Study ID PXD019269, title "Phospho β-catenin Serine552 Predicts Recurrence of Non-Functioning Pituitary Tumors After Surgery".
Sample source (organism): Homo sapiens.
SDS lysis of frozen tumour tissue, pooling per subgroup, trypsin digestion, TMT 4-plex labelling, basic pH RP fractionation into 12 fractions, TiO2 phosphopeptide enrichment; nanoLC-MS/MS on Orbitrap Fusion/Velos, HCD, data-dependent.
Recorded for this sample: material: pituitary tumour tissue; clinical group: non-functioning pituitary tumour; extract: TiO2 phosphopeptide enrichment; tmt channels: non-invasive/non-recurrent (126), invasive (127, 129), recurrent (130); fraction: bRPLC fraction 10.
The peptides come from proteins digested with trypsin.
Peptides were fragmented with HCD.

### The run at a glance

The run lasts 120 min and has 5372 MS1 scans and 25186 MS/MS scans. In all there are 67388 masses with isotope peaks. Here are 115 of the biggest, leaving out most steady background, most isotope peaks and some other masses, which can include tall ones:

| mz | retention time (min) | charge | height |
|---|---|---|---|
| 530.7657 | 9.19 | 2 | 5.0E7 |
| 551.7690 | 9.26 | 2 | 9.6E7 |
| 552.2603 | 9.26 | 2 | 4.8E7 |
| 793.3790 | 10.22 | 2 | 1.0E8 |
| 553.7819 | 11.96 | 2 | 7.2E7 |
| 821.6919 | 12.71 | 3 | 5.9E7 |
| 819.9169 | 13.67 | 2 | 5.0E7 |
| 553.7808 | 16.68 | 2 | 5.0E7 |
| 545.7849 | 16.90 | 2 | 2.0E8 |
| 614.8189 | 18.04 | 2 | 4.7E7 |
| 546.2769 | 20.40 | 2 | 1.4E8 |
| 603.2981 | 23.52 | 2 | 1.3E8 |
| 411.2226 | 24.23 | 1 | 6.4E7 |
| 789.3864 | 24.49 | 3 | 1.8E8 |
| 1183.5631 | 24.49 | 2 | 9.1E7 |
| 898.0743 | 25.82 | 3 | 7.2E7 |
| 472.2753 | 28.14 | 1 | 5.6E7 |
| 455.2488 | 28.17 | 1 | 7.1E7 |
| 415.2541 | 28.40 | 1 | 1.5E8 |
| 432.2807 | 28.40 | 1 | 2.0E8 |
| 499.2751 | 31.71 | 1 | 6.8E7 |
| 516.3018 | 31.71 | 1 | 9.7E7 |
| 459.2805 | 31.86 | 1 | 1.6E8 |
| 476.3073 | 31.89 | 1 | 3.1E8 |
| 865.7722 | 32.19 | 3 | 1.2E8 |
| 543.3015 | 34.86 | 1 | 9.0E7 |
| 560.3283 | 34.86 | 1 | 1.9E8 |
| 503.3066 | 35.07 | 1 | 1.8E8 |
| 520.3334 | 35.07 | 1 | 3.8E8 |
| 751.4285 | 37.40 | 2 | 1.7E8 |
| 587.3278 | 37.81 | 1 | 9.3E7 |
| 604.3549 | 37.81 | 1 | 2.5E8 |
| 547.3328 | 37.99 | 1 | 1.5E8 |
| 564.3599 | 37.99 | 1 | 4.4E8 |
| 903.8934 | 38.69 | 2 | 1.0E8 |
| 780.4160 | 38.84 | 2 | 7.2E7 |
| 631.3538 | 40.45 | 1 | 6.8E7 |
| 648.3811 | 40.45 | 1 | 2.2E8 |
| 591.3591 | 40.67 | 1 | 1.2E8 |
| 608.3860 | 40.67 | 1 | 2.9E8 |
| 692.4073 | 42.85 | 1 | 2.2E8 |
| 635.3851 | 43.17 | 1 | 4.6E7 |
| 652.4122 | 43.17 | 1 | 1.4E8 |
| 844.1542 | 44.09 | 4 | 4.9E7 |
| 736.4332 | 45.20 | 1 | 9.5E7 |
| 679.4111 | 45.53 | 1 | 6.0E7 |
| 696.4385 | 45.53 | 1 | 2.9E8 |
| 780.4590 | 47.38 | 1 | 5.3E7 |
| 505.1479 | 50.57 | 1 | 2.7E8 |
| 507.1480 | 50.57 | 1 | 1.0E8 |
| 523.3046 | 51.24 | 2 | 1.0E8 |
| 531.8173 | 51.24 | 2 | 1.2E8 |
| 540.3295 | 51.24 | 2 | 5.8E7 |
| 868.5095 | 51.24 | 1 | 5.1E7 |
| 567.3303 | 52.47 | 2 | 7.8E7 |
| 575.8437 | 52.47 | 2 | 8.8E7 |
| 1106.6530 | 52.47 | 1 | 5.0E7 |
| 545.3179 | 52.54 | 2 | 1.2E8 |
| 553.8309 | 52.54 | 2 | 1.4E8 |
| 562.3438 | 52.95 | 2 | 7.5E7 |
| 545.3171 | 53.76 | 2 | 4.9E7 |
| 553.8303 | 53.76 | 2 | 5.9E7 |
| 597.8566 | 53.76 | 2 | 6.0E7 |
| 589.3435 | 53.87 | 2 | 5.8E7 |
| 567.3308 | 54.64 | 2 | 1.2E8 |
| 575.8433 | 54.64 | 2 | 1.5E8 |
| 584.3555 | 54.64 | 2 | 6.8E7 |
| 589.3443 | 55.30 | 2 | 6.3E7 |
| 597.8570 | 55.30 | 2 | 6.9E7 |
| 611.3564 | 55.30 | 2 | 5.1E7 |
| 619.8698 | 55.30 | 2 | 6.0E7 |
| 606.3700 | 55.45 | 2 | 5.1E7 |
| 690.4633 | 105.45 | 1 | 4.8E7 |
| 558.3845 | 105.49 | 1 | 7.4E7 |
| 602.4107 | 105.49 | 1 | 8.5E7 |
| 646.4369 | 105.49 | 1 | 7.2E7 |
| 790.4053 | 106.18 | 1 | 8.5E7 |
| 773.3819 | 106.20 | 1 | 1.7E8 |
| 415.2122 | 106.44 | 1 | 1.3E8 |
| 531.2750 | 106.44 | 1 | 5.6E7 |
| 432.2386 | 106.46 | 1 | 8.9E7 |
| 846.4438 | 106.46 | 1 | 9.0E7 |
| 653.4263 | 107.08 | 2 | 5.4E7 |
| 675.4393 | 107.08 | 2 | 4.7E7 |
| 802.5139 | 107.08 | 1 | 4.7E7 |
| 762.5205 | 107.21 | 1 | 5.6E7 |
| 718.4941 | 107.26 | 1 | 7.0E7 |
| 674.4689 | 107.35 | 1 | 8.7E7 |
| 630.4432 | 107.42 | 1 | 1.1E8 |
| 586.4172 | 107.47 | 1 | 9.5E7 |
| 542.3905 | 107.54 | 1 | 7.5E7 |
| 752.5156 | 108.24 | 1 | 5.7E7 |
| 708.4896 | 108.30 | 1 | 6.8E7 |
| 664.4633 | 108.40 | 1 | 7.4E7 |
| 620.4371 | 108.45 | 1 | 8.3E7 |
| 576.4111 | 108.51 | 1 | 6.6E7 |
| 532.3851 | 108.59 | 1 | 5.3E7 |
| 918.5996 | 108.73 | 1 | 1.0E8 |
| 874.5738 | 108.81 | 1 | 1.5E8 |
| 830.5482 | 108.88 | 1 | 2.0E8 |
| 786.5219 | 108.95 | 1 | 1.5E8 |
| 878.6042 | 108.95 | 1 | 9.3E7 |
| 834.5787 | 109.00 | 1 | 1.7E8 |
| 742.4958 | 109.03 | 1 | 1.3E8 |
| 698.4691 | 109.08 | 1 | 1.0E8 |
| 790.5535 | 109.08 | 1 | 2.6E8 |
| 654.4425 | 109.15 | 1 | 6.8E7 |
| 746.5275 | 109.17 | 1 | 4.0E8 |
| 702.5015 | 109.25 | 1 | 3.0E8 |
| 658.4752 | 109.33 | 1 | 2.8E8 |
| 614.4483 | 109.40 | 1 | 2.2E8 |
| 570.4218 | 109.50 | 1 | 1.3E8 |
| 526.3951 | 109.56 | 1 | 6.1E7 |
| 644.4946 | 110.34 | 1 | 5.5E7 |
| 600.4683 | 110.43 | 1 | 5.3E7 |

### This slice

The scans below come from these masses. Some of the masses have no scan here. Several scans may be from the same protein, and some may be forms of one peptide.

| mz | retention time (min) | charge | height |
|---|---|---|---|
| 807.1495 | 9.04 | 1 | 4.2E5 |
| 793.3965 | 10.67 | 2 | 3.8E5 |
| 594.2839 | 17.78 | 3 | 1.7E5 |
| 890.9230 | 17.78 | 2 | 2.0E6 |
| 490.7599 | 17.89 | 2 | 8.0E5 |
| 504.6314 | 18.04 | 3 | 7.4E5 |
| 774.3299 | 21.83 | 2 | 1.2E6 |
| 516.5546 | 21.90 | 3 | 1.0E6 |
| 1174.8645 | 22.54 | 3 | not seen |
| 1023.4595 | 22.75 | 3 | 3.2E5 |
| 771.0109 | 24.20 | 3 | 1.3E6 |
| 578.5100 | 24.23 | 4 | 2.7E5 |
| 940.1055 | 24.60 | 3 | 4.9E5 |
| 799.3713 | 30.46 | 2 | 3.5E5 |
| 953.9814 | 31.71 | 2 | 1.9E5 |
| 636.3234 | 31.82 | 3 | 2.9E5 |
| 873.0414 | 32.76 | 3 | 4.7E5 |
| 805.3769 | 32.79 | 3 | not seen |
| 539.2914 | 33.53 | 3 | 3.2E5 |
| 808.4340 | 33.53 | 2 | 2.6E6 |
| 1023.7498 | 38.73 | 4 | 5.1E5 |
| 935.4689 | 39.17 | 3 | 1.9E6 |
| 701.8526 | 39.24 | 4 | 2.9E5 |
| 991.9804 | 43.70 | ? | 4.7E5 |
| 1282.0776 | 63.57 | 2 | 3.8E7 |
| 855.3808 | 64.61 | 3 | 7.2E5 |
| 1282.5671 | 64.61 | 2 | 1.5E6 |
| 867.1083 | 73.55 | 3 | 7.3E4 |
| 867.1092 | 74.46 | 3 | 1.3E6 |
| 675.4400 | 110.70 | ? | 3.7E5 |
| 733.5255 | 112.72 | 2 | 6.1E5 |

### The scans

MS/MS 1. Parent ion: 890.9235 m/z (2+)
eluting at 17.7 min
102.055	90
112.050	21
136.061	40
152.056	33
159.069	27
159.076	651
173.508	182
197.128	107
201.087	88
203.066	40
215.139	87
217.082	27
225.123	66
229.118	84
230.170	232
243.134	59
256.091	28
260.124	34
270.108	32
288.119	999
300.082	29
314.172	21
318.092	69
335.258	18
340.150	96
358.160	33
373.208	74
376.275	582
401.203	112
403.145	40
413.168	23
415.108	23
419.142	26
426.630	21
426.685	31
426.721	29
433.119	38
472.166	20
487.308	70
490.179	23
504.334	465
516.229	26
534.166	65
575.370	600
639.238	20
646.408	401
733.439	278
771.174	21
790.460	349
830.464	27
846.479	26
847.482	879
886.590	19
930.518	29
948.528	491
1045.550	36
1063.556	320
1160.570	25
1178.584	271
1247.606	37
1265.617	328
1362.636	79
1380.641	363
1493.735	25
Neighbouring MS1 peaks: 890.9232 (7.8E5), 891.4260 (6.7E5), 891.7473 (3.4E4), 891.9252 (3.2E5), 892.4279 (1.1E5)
Fragment ions: y1 (376.275) | y2 (504.334) | y3 (575.370) | y4 (646.408) | y5 (733.439) | y6 (790.460) | y7 (847.482) | y8 (948.528) | y9 (1063.556) | y10 (1178.584) | y11 (1265.617) | y12 (1380.641) | y13 (1493.735) | b2 (159.076) | b3 (288.119) | b4 (401.203) | b5 (516.229) | y2-NH3 (487.308) | y8-H2O (930.518) | y9-H2O (1045.550) | y10-H2O (1160.570) | y11-H2O (1247.606) | y12-H2O (1362.636) | b3-H2O (270.108) | a3 (260.124) | a4 (373.208) | internal-AE (201.087) | internal-DS (203.066) | internal-EI-CO (215.139) | internal-DT (217.082) | internal-EI-H2O (225.123) | internal-ID (229.118) | internal-EI (243.134) | internal-DSD-H2O (300.082) | internal-AEI (314.172) | internal-DSD (318.092) | internal-EID-H2O (340.150) | internal-EID (358.160) | internal-SDDT (419.142) | internal-DSDD (433.119) | imm(E) (102.055) | whole tag (230.170)
Ranked matches:
- SAEIDSDDTGGSAAQK(+229.16) (99%)

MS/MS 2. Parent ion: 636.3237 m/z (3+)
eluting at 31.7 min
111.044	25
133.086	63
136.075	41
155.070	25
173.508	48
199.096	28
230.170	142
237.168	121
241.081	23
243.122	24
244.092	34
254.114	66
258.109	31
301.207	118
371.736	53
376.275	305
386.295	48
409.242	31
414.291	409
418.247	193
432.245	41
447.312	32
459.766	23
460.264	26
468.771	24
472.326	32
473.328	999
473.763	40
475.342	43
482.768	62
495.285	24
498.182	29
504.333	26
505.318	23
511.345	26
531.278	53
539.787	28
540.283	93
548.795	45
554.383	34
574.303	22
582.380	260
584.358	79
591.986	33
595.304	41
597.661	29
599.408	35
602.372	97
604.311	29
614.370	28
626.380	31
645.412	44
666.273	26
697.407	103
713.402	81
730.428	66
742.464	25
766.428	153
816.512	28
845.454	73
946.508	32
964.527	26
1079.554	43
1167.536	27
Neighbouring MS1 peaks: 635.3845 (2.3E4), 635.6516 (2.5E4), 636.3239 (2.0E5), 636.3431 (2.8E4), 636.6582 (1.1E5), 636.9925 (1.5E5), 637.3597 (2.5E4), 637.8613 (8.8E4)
Fragment ions: y1 (376.275) | y2 (473.328) | y2++ (237.168) | y3 (602.372) | y4 (730.428) | y5 (845.454) | y6 (946.508) | b1 (301.207) | b2 (414.291) | b3 (511.345) | b4 (582.380) | b5 (697.407) | y3-H2O (584.358) | y4-NH3 (713.402) | b6-H3PO4 (766.428) | b8-H3PO4 (964.527) | b9-H3PO4 (1079.554) | a2 (386.295) | a4 (554.383) | internal-DQ (244.092) | internal-QE (258.109) | whole tag (230.170)
Ranked matches:
- (+229.16)-AIPADS(+79.97)PTDQEPK(+229.16) (99%)

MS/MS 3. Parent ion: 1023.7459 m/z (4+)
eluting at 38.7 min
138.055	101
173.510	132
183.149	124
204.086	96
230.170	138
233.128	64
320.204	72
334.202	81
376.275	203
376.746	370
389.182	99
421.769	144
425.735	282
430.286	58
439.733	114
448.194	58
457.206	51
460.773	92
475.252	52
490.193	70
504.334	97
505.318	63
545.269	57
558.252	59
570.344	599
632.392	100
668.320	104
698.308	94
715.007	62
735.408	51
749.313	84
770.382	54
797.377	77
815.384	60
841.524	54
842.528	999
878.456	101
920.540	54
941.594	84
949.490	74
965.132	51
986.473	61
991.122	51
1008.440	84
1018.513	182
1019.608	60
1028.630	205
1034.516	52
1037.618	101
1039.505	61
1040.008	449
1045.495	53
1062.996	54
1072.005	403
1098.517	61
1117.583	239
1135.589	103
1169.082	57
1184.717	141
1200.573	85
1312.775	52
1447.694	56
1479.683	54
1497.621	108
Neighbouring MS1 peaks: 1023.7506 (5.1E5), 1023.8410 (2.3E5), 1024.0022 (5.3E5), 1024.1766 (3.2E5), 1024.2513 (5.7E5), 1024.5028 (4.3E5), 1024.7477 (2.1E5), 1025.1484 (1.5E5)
Fragment ions: y1 (376.275) | y2 (505.318) | y4 (735.408) | y7 (1098.517) | y15++ (1072.005) | y15+++ (715.007) | y18++ (1200.573) | y24+++ (986.473) | b2 (430.286) | b4 (668.320) | b6 (878.456) | b7 (949.490) | b9 (1135.589) | y7-CH4SO (1034.516) | y15-CH4SO++ (1040.008) | y15-H2O++ (1062.996) | b4-H3PO4 (570.344) | b8-H2O (1018.513) | b9-H3PO4 (1037.618) | b9-H2O (1117.583) | internal-PGSTN (457.206) | internal-PGSTNT (558.252) | whole tag (230.170)
Ranked matches:
- (+229.16)-TVGT(+79.97)PIASVPGSTNTGTVPGSEK(+229.16)DSDSM(+15.99)ETEEK(+229.16) (90%)

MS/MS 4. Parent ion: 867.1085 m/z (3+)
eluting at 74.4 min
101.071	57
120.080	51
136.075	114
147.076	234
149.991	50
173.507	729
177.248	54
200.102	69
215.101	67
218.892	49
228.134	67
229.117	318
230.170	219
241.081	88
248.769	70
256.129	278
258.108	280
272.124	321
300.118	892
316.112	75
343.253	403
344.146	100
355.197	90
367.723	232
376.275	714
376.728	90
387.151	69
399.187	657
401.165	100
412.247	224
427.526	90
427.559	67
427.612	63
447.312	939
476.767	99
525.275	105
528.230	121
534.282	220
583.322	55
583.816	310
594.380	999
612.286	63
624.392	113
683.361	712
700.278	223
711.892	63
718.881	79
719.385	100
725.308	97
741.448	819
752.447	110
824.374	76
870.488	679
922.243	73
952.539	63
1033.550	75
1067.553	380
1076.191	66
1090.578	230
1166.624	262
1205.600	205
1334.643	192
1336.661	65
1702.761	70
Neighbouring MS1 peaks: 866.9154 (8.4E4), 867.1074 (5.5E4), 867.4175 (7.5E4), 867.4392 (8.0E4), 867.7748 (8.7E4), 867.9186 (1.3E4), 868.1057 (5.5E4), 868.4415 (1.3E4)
Fragment ions: y1 (147.076) | b1 (343.253) | b4 (624.392) | b5 (752.447) | b8 (1067.553) | b9 (1166.624) | y2-H2O (258.108) | y3-H2O (387.151) | imm(Q) (101.071) | whole tag (230.170)
Ranked matches:
- (+229.16)-LPPSQAEDVQAALVALM(+15.99)SQEEQ (90%)

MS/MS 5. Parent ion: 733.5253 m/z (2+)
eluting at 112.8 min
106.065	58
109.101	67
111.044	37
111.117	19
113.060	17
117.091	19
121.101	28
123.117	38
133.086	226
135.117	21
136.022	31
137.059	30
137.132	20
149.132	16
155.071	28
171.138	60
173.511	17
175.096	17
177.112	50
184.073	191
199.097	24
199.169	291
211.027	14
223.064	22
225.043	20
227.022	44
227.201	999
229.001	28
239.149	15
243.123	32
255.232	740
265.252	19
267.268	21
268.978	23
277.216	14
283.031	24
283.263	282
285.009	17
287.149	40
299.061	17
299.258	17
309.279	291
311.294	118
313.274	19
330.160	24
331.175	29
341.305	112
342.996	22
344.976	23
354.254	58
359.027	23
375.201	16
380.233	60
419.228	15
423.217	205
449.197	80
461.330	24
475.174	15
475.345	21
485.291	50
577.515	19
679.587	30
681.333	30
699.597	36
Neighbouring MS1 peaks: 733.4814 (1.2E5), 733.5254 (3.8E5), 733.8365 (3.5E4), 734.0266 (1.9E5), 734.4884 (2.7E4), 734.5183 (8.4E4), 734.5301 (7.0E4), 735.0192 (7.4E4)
Fragment ions: no ion series assigned
Ranked matches: unidentified

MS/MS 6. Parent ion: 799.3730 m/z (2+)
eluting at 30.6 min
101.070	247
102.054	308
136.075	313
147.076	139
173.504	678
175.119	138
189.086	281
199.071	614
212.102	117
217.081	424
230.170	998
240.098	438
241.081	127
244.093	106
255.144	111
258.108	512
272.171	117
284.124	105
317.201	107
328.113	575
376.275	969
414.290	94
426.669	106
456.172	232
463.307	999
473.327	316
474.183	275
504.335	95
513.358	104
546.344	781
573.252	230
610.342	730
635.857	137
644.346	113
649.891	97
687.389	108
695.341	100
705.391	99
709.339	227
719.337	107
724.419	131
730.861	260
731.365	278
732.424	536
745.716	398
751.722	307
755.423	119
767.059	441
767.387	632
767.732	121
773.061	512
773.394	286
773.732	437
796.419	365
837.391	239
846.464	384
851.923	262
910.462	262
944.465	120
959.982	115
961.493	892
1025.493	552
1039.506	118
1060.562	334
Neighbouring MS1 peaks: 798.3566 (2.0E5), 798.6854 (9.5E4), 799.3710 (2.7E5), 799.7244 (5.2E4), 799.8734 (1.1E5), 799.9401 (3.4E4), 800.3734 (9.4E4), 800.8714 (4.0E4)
Fragment ions: y1 (376.275) | y2 (463.307) | y3 (610.342) | y4 (796.419) | y5 (910.462) | y6 (1025.493) | b2 (217.081) | b4 (474.183) | b5 (573.252) | y3-CH4SO (546.344) | y4-CH4SO (732.424) | y5-CH4SO (846.464) | y6-CH4SO (961.493) | y7-CH4SO (1060.562) | b2-H2O (199.071) | b3-H2O (328.113) | b4-H2O (456.172) | a2 (189.086) | imm(Q) (101.070) | imm(E) (102.054) | whole tag (230.170)
Ranked matches:
- DTEQVDNWM(+15.99)SK(+229.16) (99%)

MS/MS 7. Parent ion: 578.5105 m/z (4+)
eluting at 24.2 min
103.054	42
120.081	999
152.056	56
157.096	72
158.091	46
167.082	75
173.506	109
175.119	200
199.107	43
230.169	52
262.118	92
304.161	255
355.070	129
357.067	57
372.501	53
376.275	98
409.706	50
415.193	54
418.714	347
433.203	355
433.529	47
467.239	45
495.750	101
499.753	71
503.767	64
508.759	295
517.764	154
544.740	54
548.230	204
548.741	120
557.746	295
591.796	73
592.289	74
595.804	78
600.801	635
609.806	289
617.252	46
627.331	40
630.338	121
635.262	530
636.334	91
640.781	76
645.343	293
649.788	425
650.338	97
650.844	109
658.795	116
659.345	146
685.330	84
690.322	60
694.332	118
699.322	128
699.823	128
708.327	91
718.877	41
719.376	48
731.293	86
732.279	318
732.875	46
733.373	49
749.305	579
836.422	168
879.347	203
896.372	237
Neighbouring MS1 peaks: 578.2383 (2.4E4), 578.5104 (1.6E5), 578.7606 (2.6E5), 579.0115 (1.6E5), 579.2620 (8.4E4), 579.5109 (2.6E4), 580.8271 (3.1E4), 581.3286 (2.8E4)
Fragment ions: y1 (175.119) | y2 (304.161) | y3 (433.203) | y4 (548.230) | y5 (635.262) | y6 (749.305) | y7 (896.372) | b3 (630.338) | b9++ (658.795) | b10++ (708.327) | y1-NH3 (158.091) | y3-H2O (415.193) | y5-H2O (617.252) | y6-H2O (731.293) | y6-NH3 (732.279) | y7-NH3 (879.347) | b5-H3PO4 (836.422) | b5-H3PO4++ (418.714) | b6-H3PO4++ (467.239) | b7-H3PO4++ (517.764) | b7-H2O++ (557.746) | b9-H3PO4++ (609.806) | b9-H2O++ (649.788) | b10-H3PO4++ (659.345) | b10-H2O++ (699.322) | b11-H3PO4++ (732.875) | internal-PT (199.107) | internal-FN (262.118) | imm(F) (120.081) | whole tag (230.169) | b10-H2O++ isotope (699.823) | b11-H3PO4++ isotope (733.373)
Ranked matches:
- (+229.16)-ERDHS(+79.97)PTPSVFNSDEER (99%)

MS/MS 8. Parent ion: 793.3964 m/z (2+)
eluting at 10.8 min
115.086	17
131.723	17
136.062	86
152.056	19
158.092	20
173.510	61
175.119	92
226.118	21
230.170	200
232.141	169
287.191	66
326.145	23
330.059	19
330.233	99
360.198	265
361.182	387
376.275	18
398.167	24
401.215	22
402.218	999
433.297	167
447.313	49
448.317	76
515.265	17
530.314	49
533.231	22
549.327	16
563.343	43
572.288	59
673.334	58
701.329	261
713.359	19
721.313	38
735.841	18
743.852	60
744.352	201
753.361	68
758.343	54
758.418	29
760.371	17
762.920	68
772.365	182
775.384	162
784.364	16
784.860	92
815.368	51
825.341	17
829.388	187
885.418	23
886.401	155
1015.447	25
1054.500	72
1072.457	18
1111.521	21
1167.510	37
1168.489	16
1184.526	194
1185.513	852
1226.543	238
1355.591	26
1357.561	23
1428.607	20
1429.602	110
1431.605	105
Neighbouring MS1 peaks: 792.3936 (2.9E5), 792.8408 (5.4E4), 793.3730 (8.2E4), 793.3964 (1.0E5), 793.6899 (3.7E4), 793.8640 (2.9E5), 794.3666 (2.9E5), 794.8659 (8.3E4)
Fragment ions: y1 (175.119) | y2 (232.141) | y3 (361.182) | y5 (515.265) | y6 (572.288) | y7 (673.334) | y8 (744.352) | b2 (402.218) | y1-NH3 (158.092) | b10-NH3 (1054.500) | whole tag (230.170)
Ranked matches:
- (+229.16)-DGPSAGQATGPGEGR (90%)

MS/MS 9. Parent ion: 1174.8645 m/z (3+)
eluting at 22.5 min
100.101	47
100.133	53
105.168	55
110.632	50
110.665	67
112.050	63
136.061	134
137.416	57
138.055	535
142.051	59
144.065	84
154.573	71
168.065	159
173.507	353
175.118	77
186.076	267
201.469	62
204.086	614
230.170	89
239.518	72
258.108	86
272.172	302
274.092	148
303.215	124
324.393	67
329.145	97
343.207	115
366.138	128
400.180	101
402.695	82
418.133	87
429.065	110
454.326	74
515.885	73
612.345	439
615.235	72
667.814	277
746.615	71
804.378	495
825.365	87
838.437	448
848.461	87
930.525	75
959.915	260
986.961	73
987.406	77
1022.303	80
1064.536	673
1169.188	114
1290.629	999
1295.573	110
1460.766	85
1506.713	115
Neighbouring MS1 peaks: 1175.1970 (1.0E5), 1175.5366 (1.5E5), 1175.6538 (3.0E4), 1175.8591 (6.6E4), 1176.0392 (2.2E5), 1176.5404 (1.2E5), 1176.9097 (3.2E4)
Fragment ions: y9 (1290.629) | b9++ (667.814) | b12++ (825.365) | b15++ (959.915) | parent-NH3+++ (1169.188) | whole tag (230.170)
Ranked matches:
- TEC(+57.02)EGK(+229.16)REDEGEPGDEGQLEDEGNQEK(+229.16) (60%)

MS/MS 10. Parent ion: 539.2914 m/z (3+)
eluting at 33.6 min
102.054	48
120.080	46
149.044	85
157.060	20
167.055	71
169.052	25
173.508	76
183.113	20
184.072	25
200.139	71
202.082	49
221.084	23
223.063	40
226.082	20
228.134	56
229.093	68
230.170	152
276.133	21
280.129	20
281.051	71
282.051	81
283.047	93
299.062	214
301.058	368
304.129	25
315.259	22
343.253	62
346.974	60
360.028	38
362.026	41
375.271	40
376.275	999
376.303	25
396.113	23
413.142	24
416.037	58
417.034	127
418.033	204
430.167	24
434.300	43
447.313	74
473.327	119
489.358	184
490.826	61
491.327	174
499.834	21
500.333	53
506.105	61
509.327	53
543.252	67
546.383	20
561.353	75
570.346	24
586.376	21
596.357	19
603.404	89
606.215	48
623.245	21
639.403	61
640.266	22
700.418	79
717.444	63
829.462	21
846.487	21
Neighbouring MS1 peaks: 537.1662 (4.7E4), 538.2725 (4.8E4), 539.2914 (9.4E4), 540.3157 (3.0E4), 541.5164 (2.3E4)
Fragment ions: y1 (376.275) | y2 (489.358) | y3 (603.404) | y4 (717.444) | y5 (846.487) | b2 (202.082) | b4 (430.167) | b5 (543.252) | y3-NH3 (586.376) | y4-NH3 (700.418) | y5-NH3 (829.462) | b2-H2O (184.072) | b4-NH3 (413.142) | b6-NH3 (640.266) | imm(E) (102.054) | whole tag (230.170)
Ranked matches:
- SNNNLNLENNIK(+229.16) (99%)

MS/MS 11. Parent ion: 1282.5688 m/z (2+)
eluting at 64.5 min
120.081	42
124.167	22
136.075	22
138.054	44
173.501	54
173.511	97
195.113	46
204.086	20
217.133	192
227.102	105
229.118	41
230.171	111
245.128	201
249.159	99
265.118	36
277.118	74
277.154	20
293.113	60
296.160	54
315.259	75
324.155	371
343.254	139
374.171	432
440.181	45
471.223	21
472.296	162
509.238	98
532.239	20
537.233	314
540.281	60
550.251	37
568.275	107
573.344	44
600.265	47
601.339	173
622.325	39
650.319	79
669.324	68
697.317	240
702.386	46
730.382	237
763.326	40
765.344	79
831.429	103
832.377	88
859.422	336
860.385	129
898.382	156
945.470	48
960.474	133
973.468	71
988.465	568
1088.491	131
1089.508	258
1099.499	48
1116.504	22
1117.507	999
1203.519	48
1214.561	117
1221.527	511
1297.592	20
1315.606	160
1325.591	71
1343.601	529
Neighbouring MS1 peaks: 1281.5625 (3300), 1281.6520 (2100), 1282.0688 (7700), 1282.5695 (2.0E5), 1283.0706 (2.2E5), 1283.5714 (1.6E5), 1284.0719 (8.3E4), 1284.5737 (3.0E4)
Fragment ions: y7 (898.382) | y10 (1221.527) | b1 (343.254) | b2 (472.296) | b3 (601.339) | b4 (730.382) | b5 (859.422) | b6 (988.465) | b7 (1117.507) | b8 (1214.561) | b9 (1343.601) | y10-H2O (1203.519) | b7-H2O (1099.499) | b9-H2O (1325.591) | a1 (315.259) | a3 (573.344) | a4 (702.386) | a5 (831.429) | a6 (960.474) | a7 (1089.508) | a9 (1315.606) | internal-PP (195.113) | internal-PF-CO (217.133) | internal-EP (227.102) | internal-ID (229.118) | internal-PF (245.128) | internal-YI-CO (249.159) | internal-EY-CO (265.118) | internal-FE (277.118) | internal-YI (277.154) | internal-EY (293.113) | internal-PEP (324.155) | internal-EPF (374.171) | internal-FEY (440.181) | internal-PEPF (471.223) | internal-PFEY (537.233) | internal-PEPPE (550.251) | internal-PPEPF (568.275) | internal-PEPFE (600.265) | internal-PFEYI (650.319) | internal-PPEPFE (697.317) | internal-PEPFEY (763.326) | internal-PFEYID (765.344) | imm(F) (120.081) | imm(Y) (136.075) | whole tag (230.171)
Ranked matches:
- (+229.16)-IEEEEQ(+0.98)EPEPPEPFEYIDD (99%)

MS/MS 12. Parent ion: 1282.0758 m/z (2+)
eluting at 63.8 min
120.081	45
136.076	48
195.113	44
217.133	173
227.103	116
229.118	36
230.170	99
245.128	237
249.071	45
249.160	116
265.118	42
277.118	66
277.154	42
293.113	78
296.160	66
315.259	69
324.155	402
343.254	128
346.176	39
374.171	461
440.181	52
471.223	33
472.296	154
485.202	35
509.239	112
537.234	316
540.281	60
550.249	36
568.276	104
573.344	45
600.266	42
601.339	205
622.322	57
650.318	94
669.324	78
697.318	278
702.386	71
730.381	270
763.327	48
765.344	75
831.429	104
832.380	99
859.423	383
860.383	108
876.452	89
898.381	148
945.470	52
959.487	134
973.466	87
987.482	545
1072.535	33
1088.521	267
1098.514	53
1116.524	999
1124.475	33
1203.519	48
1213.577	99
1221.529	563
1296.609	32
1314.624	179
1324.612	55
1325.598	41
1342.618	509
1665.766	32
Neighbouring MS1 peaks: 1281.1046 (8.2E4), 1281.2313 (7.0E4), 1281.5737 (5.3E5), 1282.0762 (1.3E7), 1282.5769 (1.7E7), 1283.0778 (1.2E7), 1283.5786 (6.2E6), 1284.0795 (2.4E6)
Against scan 11, this peptide measures about 0.99 Da lighter. Shared peaks include that scan's b1, b2, b3, b4, b5, y7 and y10. Moved by the same mass: that scan's b6 to 987.482, b7 to 1116.524, b8 to 1213.577, b9 to 1342.618.
Fragment ions: y2 (249.071) | y7 (898.381) | y9 (1124.475) | y10 (1221.529) | b1 (343.254) | b2 (472.296) | b3 (601.339) | b4 (730.381) | b5 (859.423) | b6 (987.482) | b7 (1116.524) | b8 (1213.577) | b9 (1342.618) | b12 (1665.766) | y10-H2O (1203.519) | b7-H2O (1098.514) | b9-H2O (1324.612) | b9-NH3 (1325.598) | a1 (315.259) | a3 (573.344) | a4 (702.386) | a5 (831.429) | a6 (959.487) | a9 (1314.624) | internal-PP (195.113) | internal-PF-CO (217.133) | internal-EP (227.103) | internal-ID (229.118) | internal-PF (245.128) | internal-YI-CO (249.160) | internal-EY-CO (265.118) | internal-FE (277.118) | internal-YI (277.154) | internal-EY (293.113) | internal-PEP (324.155) | internal-EPF (374.171) | internal-FEY (440.181) | internal-PEPF (471.223) | internal-PFEY (537.234) | internal-PEPPE (550.249) | internal-PPEPF (568.276) | internal-PEPFE (600.266) | internal-PFEYI (650.318) | internal-PPEPFE (697.318) | internal-PEPFEY (763.327) | internal-PFEYID (765.344) | imm(F) (120.081) | imm(Y) (136.076) | whole tag (230.170)
Ranked matches:
- (+229.16)-IEEEEQEPEPPEPFEYIDD (99%)

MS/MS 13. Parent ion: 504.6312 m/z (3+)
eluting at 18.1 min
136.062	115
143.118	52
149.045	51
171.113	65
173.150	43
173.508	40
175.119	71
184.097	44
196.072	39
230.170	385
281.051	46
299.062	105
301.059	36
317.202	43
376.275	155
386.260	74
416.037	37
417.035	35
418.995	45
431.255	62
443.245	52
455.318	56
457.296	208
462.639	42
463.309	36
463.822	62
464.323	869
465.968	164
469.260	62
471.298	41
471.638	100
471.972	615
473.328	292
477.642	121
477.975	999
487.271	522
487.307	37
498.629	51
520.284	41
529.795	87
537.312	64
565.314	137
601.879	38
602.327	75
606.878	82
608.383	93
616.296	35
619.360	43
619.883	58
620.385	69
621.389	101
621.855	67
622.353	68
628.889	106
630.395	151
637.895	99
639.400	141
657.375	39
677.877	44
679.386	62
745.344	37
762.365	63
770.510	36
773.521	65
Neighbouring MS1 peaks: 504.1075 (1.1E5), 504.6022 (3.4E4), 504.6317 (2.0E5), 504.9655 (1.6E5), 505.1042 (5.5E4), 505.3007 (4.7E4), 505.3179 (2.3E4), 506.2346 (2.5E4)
Fragment ions: y1 (376.275) | y2 (473.328) | y4++ (464.323) | b1 (317.202) | b5++ (520.284) | y2-H2O (455.318) | b3-H3PO4 (487.271) | b5-H3PO4++ (471.298) | parent-H3PO4+++ (471.972) | parent-H2O+++ (498.629) | whole tag (230.170)
Ranked matches:
- (+229.16)-STS(+79.97)PK(+229.16)PK(+229.16) (75%)
- (+229.16)-ST(+79.97)SPK(+229.16)PK(+229.16) (15%)
These differ only in where the modification sits.

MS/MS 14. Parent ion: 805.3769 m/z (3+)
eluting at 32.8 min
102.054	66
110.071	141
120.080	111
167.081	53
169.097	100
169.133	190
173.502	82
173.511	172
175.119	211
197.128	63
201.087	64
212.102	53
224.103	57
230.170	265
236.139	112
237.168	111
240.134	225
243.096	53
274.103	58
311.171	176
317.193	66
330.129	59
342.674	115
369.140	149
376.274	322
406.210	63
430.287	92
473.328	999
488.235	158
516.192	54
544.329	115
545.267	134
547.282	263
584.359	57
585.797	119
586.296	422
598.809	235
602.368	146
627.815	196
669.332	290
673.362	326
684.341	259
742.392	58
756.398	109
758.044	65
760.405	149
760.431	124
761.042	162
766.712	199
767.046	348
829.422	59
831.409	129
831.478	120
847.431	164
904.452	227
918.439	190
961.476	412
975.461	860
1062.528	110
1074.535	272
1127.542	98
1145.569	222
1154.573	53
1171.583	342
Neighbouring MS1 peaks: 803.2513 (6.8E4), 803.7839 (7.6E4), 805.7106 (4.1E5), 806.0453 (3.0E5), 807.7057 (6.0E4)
Fragment ions: y1 (175.119) | y3 (317.193) | y5 (547.282) | y6 (684.341) | y6++ (342.674) | y7 (831.409) | y8 (918.439) | y9 (975.461) | y9++ (488.235) | y10 (1074.535) | y11 (1171.583) | y11++ (586.296) | b2 (430.287) | b4 (544.329) | b6 (760.405) | b7 (847.431) | b8 (904.452) | b9 (961.476) | b10 (1062.528) | y12-H3PO4++ (627.815) | b6-H2O (742.392) | b7-H2O (829.422) | b11-H3PO4 (1145.569) | internal-PV-CO (169.133) | internal-PV (197.128) | internal-EA (201.087) | internal-GES (274.103) | imm(E) (102.054) | imm(H) (110.071) | imm(F) (120.080) | whole tag (230.170)
Ranked matches:
- (+229.16)-SLGGESSGGTT(+79.97)PVGSFHTEAAR (99%)

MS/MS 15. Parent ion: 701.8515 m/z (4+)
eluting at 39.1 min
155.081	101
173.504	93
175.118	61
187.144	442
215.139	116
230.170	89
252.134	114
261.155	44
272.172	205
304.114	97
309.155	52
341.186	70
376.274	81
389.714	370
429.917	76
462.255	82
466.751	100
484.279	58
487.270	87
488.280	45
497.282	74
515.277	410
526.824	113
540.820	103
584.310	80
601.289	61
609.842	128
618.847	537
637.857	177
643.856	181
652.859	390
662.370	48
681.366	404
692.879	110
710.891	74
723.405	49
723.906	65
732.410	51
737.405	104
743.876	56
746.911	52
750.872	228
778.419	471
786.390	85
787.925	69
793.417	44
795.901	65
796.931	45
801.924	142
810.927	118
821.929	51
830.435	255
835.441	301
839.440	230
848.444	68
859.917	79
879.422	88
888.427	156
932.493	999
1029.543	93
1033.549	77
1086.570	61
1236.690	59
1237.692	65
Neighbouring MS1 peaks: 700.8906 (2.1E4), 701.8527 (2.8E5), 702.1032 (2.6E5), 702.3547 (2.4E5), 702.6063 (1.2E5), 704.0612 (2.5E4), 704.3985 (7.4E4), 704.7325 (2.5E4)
Fragment ions: y1 (175.118) | y2 (272.172) | y5 (497.282) | y6 (584.310) | y7 (681.366) | y7++ (341.186) | y8 (778.419) | y8++ (389.714) | y9 (835.441) | y10 (932.493) | y10++ (466.751) | y11 (1029.543) | y11++ (515.277) | y12 (1086.570) | b3 (487.270) | b7++ (484.279) | b8++ (540.820) | b14++ (859.917) | b15++ (888.427) | b10-H3PO4 (1236.690) | b10-H3PO4++ (618.847) | b12-H3PO4++ (710.891) | b12-H2O++ (750.872) | b13-H2O++ (786.390) | b14-H3PO4++ (810.927) | b15-H3PO4++ (839.440) | b15-H2O++ (879.422) | internal-GP (155.081) | internal-GPP (252.134) | internal-GPPG (309.155) | whole tag (230.170) | b10-H3PO4 isotope (1237.692)
Ranked matches:
- (+229.16)-AADRLPNLSS(+79.97)PSAEGPPGPPSGPAPR (75%)
- (+229.16)-AADRLPNLS(+79.97)SPSAEGPPGPPSGPAPR (25%)
These differ only in where the modification sits.

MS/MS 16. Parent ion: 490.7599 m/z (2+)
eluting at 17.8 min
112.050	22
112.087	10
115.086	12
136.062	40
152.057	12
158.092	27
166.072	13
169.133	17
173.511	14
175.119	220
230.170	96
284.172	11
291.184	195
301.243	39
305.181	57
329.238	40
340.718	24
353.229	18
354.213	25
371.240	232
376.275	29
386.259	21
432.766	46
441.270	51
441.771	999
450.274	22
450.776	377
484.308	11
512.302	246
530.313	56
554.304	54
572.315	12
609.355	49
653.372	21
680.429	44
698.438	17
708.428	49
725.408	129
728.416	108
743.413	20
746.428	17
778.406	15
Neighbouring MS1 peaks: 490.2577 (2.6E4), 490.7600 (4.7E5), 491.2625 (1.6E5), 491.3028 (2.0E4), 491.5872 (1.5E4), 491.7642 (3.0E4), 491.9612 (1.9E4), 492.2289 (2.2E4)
Fragment ions: y1 (175.119) | y3 (371.240) | b1 (329.238) | b2 (386.259) | y1-NH3 (158.092) | y3-H2O (353.229) | y3-NH3 (354.213) | y6-H3PO4 (554.304) | b4-H3PO4 (512.302) | b5-H3PO4 (609.355) | b6-H3PO4 (708.428) | a1 (301.243) | parent-H3PO4++ (441.771) | imm(R-NH3) (112.087) | whole tag (230.170)
Ranked matches:
- (+229.16)-VGGS(+79.97)PVR (98%)

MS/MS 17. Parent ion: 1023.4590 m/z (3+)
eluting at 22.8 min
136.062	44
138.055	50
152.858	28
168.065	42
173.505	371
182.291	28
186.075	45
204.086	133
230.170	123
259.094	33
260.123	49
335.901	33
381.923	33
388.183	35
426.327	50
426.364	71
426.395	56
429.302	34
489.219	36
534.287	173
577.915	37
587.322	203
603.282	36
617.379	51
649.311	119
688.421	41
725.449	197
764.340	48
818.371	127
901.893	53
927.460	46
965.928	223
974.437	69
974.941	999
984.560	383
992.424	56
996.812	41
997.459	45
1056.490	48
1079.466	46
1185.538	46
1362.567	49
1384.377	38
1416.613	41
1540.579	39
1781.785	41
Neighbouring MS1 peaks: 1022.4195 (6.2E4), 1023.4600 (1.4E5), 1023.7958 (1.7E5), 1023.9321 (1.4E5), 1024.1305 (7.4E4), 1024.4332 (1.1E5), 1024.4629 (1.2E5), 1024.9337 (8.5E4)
Fragment ions: y3 (260.123) | y4 (617.379) | y5 (688.421) | y8 (984.560) | b3 (603.282) | b5 (818.371) | b7 (992.424) | b8 (1079.466) | whole tag (230.170)
Ranked matches:
- (+229.16)-EEDSQSSSEESDSEEEAPAQAK(+229.16)PSG (90%)

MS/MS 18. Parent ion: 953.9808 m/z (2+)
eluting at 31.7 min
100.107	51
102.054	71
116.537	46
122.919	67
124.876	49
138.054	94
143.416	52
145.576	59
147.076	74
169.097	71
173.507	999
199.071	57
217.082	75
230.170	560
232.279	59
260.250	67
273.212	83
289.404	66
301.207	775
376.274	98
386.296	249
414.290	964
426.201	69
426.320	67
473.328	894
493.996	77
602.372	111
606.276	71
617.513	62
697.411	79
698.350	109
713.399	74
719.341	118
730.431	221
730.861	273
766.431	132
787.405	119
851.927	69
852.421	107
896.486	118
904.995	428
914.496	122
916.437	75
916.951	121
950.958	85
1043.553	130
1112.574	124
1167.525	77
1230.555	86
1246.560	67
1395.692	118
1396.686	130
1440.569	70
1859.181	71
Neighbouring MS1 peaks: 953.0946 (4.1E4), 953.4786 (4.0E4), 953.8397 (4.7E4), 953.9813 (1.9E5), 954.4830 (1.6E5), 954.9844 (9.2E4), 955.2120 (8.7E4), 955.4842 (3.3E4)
Same neutral mass as scan 2, in a different charge state and at about the same time. Shared peaks include scan 2's b1, b2, b5, y1, y2, y3 and y4.
Fragment ions: y1 (376.274) | y2 (473.328) | y3 (602.372) | y4 (730.431) | y7 (1043.553) | b1 (301.207) | b2 (414.290) | b5 (697.411) | y4-NH3 (713.399) | y8-H3PO4 (1112.574) | y11-H3PO4 (1395.692) | y11-H3PO4++ (698.350) | b6-H3PO4 (766.431) | a1 (273.212) | a2 (386.296) | parent-H3PO4++ (904.995) | internal-PA (169.097) | internal-TD-H2O (199.071) | internal-TD (217.082) | imm(E) (102.054) | whole tag (230.170) | y11-H3PO4 isotope (1396.686)
Ranked matches:
- (+229.16)-AIPADS(+79.97)PTDQEPK(+229.16) (99%)

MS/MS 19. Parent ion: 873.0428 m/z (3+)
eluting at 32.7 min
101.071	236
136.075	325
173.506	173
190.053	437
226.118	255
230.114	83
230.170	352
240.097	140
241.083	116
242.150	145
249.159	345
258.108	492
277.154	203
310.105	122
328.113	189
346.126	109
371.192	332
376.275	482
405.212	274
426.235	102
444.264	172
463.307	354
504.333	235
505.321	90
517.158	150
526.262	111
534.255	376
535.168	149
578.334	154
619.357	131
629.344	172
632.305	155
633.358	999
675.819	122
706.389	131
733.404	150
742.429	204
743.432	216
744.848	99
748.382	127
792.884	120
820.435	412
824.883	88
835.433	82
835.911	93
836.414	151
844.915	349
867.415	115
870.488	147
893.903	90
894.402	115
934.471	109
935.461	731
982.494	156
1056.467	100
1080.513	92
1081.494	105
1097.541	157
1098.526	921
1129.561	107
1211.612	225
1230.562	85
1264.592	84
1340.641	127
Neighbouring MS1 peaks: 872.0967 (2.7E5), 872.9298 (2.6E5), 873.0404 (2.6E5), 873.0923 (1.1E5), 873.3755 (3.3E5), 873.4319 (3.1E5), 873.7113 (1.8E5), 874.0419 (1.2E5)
Fragment ions: y1 (376.275) | y3 (633.358) | y4 (748.382) | y6 (982.494) | y14++ (893.903) | b1 (190.053) | b4 (535.168) | y7-H3PO4++ (526.262) | y9-H3PO4++ (632.305) | y10-H3PO4++ (675.819) | y14-H3PO4++ (844.915) | b4-H2O (517.158) | internal-GLA (242.150) | internal-ETD-H2O (328.113) | internal-ETD (346.126) | internal-PGLAS (426.235) | imm(Q) (101.071) | whole tag (230.170) | y14++ isotope (894.402)
Ranked matches:
- (+42.01)-M(+15.99)ETDAPQPGLASPDS(+79.97)PHDPC(+57.02)K(+229.16) (99%)

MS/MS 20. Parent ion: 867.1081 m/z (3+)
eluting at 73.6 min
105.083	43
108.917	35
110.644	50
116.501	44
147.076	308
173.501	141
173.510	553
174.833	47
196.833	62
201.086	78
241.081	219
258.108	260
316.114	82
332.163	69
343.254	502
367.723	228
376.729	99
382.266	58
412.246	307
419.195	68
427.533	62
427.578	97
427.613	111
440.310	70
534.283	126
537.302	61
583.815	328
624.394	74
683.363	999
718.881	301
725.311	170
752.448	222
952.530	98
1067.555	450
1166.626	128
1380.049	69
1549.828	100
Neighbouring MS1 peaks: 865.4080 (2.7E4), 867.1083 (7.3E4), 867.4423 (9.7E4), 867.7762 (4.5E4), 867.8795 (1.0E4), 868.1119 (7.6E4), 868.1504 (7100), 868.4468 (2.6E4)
The same precursor as scan 4. Shared peaks include scan 4's b1, b4, b5, b8, b9 and y1.
Fragment ions: y1 (147.076) | b1 (343.254) | b2 (440.310) | b4 (624.394) | b5 (752.448) | b7 (952.530) | b8 (1067.555) | b9 (1166.626) | b13 (1549.828) | y2-H2O (258.108) | internal-AED (316.114) | internal-ALM(+15.99) (332.163) | internal-ALM(+15.99)S (419.195)
Ranked matches:
- (+229.16)-LPPSQAEDVQAALVALM(+15.99)SQEEQ (90%)

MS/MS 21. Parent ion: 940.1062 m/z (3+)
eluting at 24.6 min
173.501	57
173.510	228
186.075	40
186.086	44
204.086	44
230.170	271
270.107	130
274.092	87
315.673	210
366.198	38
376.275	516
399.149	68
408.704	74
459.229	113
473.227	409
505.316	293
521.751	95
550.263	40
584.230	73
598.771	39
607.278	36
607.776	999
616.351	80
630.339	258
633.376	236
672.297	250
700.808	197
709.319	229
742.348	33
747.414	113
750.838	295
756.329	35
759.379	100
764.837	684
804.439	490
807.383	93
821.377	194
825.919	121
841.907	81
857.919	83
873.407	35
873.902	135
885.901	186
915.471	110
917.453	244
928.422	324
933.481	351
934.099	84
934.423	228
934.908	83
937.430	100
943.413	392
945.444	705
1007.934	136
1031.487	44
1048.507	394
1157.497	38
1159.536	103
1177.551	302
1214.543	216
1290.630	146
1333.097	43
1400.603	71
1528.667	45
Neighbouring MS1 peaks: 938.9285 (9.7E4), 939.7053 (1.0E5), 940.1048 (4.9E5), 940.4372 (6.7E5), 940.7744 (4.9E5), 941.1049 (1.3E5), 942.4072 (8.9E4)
Fragment ions: y1 (376.275) | y2 (505.316) | y3 (633.376) | y4 (747.414) | y5 (804.439) | y6 (933.481) | y7 (1048.507) | y8 (1177.551) | y9 (1290.630) | y15++ (937.430) | b3 (630.339) | b3++ (315.673) | b4 (759.379) | b5++ (408.704) | b6 (945.444) | b6++ (473.227) | b7++ (521.751) | b8++ (550.263) | b9 (1214.543) | b9++ (607.776) | b10++ (672.297) | b11 (1400.603) | b11++ (700.808) | b12 (1528.667) | b12++ (764.837) | b13++ (821.377) | b14++ (885.901) | b15++ (943.413) | b16++ (1007.934) | b19++ (1157.497) | y3-NH3 (616.351) | y6-H2O (915.471) | y7-NH3 (1031.487) | y8-H2O (1159.536) | b4-NH3 (742.348) | b6-NH3 (928.422) | b9-H2O++ (598.771) | b12-NH3++ (756.329) | b15-NH3++ (934.908) | a6 (917.453) | parent-H2O+++ (934.099) | parent-NH3+++ (934.423) | internal-GQ (186.086) | internal-PGD (270.107) | internal-EPGD (399.149) | internal-PGDEGQ (584.230) | whole tag (230.170)
Ranked matches:
- (+229.16)-REDEGEPGDEGQLEDEGNQEK(+229.16) (99%)

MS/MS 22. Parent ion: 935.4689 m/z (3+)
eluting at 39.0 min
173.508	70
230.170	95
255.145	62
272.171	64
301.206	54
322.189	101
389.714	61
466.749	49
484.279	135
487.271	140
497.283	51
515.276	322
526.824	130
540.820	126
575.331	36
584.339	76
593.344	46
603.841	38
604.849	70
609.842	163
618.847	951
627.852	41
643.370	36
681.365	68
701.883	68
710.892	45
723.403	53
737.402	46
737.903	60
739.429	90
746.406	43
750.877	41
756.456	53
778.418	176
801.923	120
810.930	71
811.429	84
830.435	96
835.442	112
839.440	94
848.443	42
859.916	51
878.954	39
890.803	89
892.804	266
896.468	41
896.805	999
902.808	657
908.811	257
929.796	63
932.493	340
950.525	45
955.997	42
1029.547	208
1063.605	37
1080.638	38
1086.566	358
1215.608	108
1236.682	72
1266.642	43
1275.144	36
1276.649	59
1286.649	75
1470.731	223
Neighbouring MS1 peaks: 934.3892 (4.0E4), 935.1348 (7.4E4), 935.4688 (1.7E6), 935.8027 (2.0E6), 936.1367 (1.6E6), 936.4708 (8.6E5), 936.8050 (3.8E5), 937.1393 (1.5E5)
Fragment ions: y2 (272.171) | y5 (497.283) | y7 (681.365) | y8 (778.418) | y8++ (389.714) | y9 (835.442) | y10 (932.493) | y10++ (466.749) | y11 (1029.547) | y11++ (515.276) | y12 (1086.566) | y13 (1215.608) | y14 (1286.649) | y16 (1470.731) | b1 (301.206) | b3 (487.271) | b4 (643.370) | b4++ (322.189) | b5 (756.456) | b7++ (484.279) | b8 (1080.638) | b8++ (540.820) | b9++ (584.339) | b14++ (859.916) | y2-NH3 (255.145) | b5-NH3 (739.429) | b7-NH3 (950.525) | b8-NH3 (1063.605) | b9-H2O++ (575.331) | b10-H3PO4 (1236.682) | b10-H3PO4++ (618.847) | b12-H3PO4++ (710.892) | b12-H2O++ (750.877) | b13-H3PO4++ (746.406) | b14-H3PO4++ (810.930) | b15-H3PO4++ (839.440) | b25-H3PO4++ (1266.642) | parent-H3PO4+++ (902.808) | parent-NH3+++ (929.796) | whole tag (230.170) | b14-H3PO4++ isotope (811.429)
Ranked matches:
- (+229.16)-AADRLPNLSS(+79.97)PSAEGPPGPPSGPAPR (90%)
- (+229.16)-AADRLPNLS(+79.97)SPSAEGPPGPPSGPAPR (10%)
These differ only in where the modification sits.

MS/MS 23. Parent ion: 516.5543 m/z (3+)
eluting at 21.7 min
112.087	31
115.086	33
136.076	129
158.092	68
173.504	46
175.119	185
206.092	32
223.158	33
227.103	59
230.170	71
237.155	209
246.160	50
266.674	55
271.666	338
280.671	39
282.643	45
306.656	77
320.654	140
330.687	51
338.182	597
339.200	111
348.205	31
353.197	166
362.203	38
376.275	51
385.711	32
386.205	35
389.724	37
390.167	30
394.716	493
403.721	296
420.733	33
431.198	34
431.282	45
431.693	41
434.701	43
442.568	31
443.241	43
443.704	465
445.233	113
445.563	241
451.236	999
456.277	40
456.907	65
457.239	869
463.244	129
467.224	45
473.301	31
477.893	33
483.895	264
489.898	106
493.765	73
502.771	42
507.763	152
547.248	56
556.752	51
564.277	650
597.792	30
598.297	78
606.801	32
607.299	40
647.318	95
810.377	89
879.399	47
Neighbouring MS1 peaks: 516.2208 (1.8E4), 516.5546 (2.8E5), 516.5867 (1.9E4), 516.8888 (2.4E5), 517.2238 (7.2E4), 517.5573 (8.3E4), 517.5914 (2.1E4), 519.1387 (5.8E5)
Fragment ions: y1 (175.119) | y2 (338.182) | y3 (467.224) | y4 (564.277) | y4++ (282.643) | b2 (473.301) | b2++ (237.155) | b3++ (320.654) | y1-NH3 (158.092) | y4-NH3 (547.248) | y5-H3PO4 (647.318) | y6-H3PO4 (810.377) | b2-NH3 (456.277) | b3-H3PO4++ (271.666) | b4-H3PO4++ (353.197) | b5-H3PO4++ (443.704) | b7-H3PO4++ (556.752) | parent-H3PO4+++ (483.895) | internal-PE (227.103) | internal-PEY (390.167) | imm(R-NH3) (112.087) | imm(Y) (136.076) | whole tag (230.170)
Ranked matches:
- (+229.16)-SRS(+79.97)YT(+79.97)PEYR (99%)

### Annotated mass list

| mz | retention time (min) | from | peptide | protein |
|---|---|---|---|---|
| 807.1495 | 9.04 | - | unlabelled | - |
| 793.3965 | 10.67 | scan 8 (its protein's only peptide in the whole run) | (+229.16)-DGPSAGQATGPGEGR | PTDSS2 (rests on one peptide) |
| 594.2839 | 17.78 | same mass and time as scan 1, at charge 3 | SAEIDSDDTGGSAAQK(+229.16) | KIF5B |
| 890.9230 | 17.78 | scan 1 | SAEIDSDDTGGSAAQK(+229.16) | KIF5B |
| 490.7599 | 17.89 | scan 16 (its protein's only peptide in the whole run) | (+229.16)-VGGS(+79.97)PVR | PPP1R16A (rests on one peptide) |
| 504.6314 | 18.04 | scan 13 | (+229.16)-STS(+79.97)PK(+229.16)PK(+229.16) (site uncertain) | MYCBP2 |
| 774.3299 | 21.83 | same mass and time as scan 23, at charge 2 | (+229.16)-SRS(+79.97)YT(+79.97)PEYR | TRA2A |
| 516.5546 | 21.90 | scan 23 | (+229.16)-SRS(+79.97)YT(+79.97)PEYR | TRA2A |
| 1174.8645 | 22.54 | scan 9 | TEC(+57.02)EGK(+229.16)REDEGEPGDEGQLEDEGNQEK(+229.16) (uncertain) | TCEAL5, if the peptide is right |
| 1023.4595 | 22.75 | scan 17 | (+229.16)-EEDSQSSSEESDSEEEAPAQAK(+229.16)PSG | TCOF1 |
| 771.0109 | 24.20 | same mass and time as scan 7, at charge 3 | (+229.16)-ERDHS(+79.97)PTPSVFNSDEER | FIP1L1 |
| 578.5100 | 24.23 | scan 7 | (+229.16)-ERDHS(+79.97)PTPSVFNSDEER | FIP1L1 |
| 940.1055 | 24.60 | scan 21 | (+229.16)-REDEGEPGDEGQLEDEGNQEK(+229.16) | TCEAL5 |
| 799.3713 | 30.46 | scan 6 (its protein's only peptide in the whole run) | DTEQVDNWM(+15.99)SK(+229.16) | SPTAN1 (rests on one peptide) |
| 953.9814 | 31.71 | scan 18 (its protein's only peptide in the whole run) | (+229.16)-AIPADS(+79.97)PTDQEPK(+229.16) | FLVCR1 (rests on one peptide) |
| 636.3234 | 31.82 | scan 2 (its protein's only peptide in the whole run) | (+229.16)-AIPADS(+79.97)PTDQEPK(+229.16) | FLVCR1 (rests on one peptide) |
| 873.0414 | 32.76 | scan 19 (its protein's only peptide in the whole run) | (+42.01)-M(+15.99)ETDAPQPGLASPDS(+79.97)PHDPC(+57.02)K(+229.16) | MSI1 (rests on one peptide) |
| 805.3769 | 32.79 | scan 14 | (+229.16)-SLGGESSGGTT(+79.97)PVGSFHTEAAR | ARHGEF11 |
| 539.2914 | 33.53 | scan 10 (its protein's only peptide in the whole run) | SNNNLNLENNIK(+229.16) | MTERF1 (rests on one peptide) |
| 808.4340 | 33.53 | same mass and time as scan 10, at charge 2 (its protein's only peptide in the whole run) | SNNNLNLENNIK(+229.16) | MTERF1 (rests on one peptide) |
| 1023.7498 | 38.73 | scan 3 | (+229.16)-TVGT(+79.97)PIASVPGSTNTGTVPGSEK(+229.16)DSDSM(+15.99)ETEEK(+229.16) | PSMD1 |
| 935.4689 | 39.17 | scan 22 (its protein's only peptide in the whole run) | (+229.16)-AADRLPNLSS(+79.97)PSAEGPPGPPSGPAPR (site uncertain) | TOM1 (rests on one peptide) |
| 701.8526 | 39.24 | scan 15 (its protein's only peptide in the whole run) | (+229.16)-AADRLPNLSS(+79.97)PSAEGPPGPPSGPAPR (site uncertain) | TOM1 (rests on one peptide) |
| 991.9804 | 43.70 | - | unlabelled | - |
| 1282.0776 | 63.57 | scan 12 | (+229.16)-IEEEEQEPEPPEPFEYIDD | PSMD1 |
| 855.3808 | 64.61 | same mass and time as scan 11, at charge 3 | (+229.16)-IEEEEQ(+0.98)EPEPPEPFEYIDD | PSMD1 |
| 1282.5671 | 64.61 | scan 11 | (+229.16)-IEEEEQ(+0.98)EPEPPEPFEYIDD | PSMD1 |
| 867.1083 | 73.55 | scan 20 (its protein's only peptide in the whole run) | (+229.16)-LPPSQAEDVQAALVALM(+15.99)SQEEQ | GDPGP1 (rests on one peptide) |
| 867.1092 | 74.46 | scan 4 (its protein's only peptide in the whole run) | (+229.16)-LPPSQAEDVQAALVALM(+15.99)SQEEQ | GDPGP1 (rests on one peptide) |
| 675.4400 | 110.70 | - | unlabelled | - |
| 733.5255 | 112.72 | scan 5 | unlabelled | - |

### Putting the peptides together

- Scans 3, 11 and 12: 2 peptides of 26S proteasome non-ATPase regulatory subunit 1 (PSMD1, Q99460). These scans cover residues 270-302 and 935-953 of its 953 residues.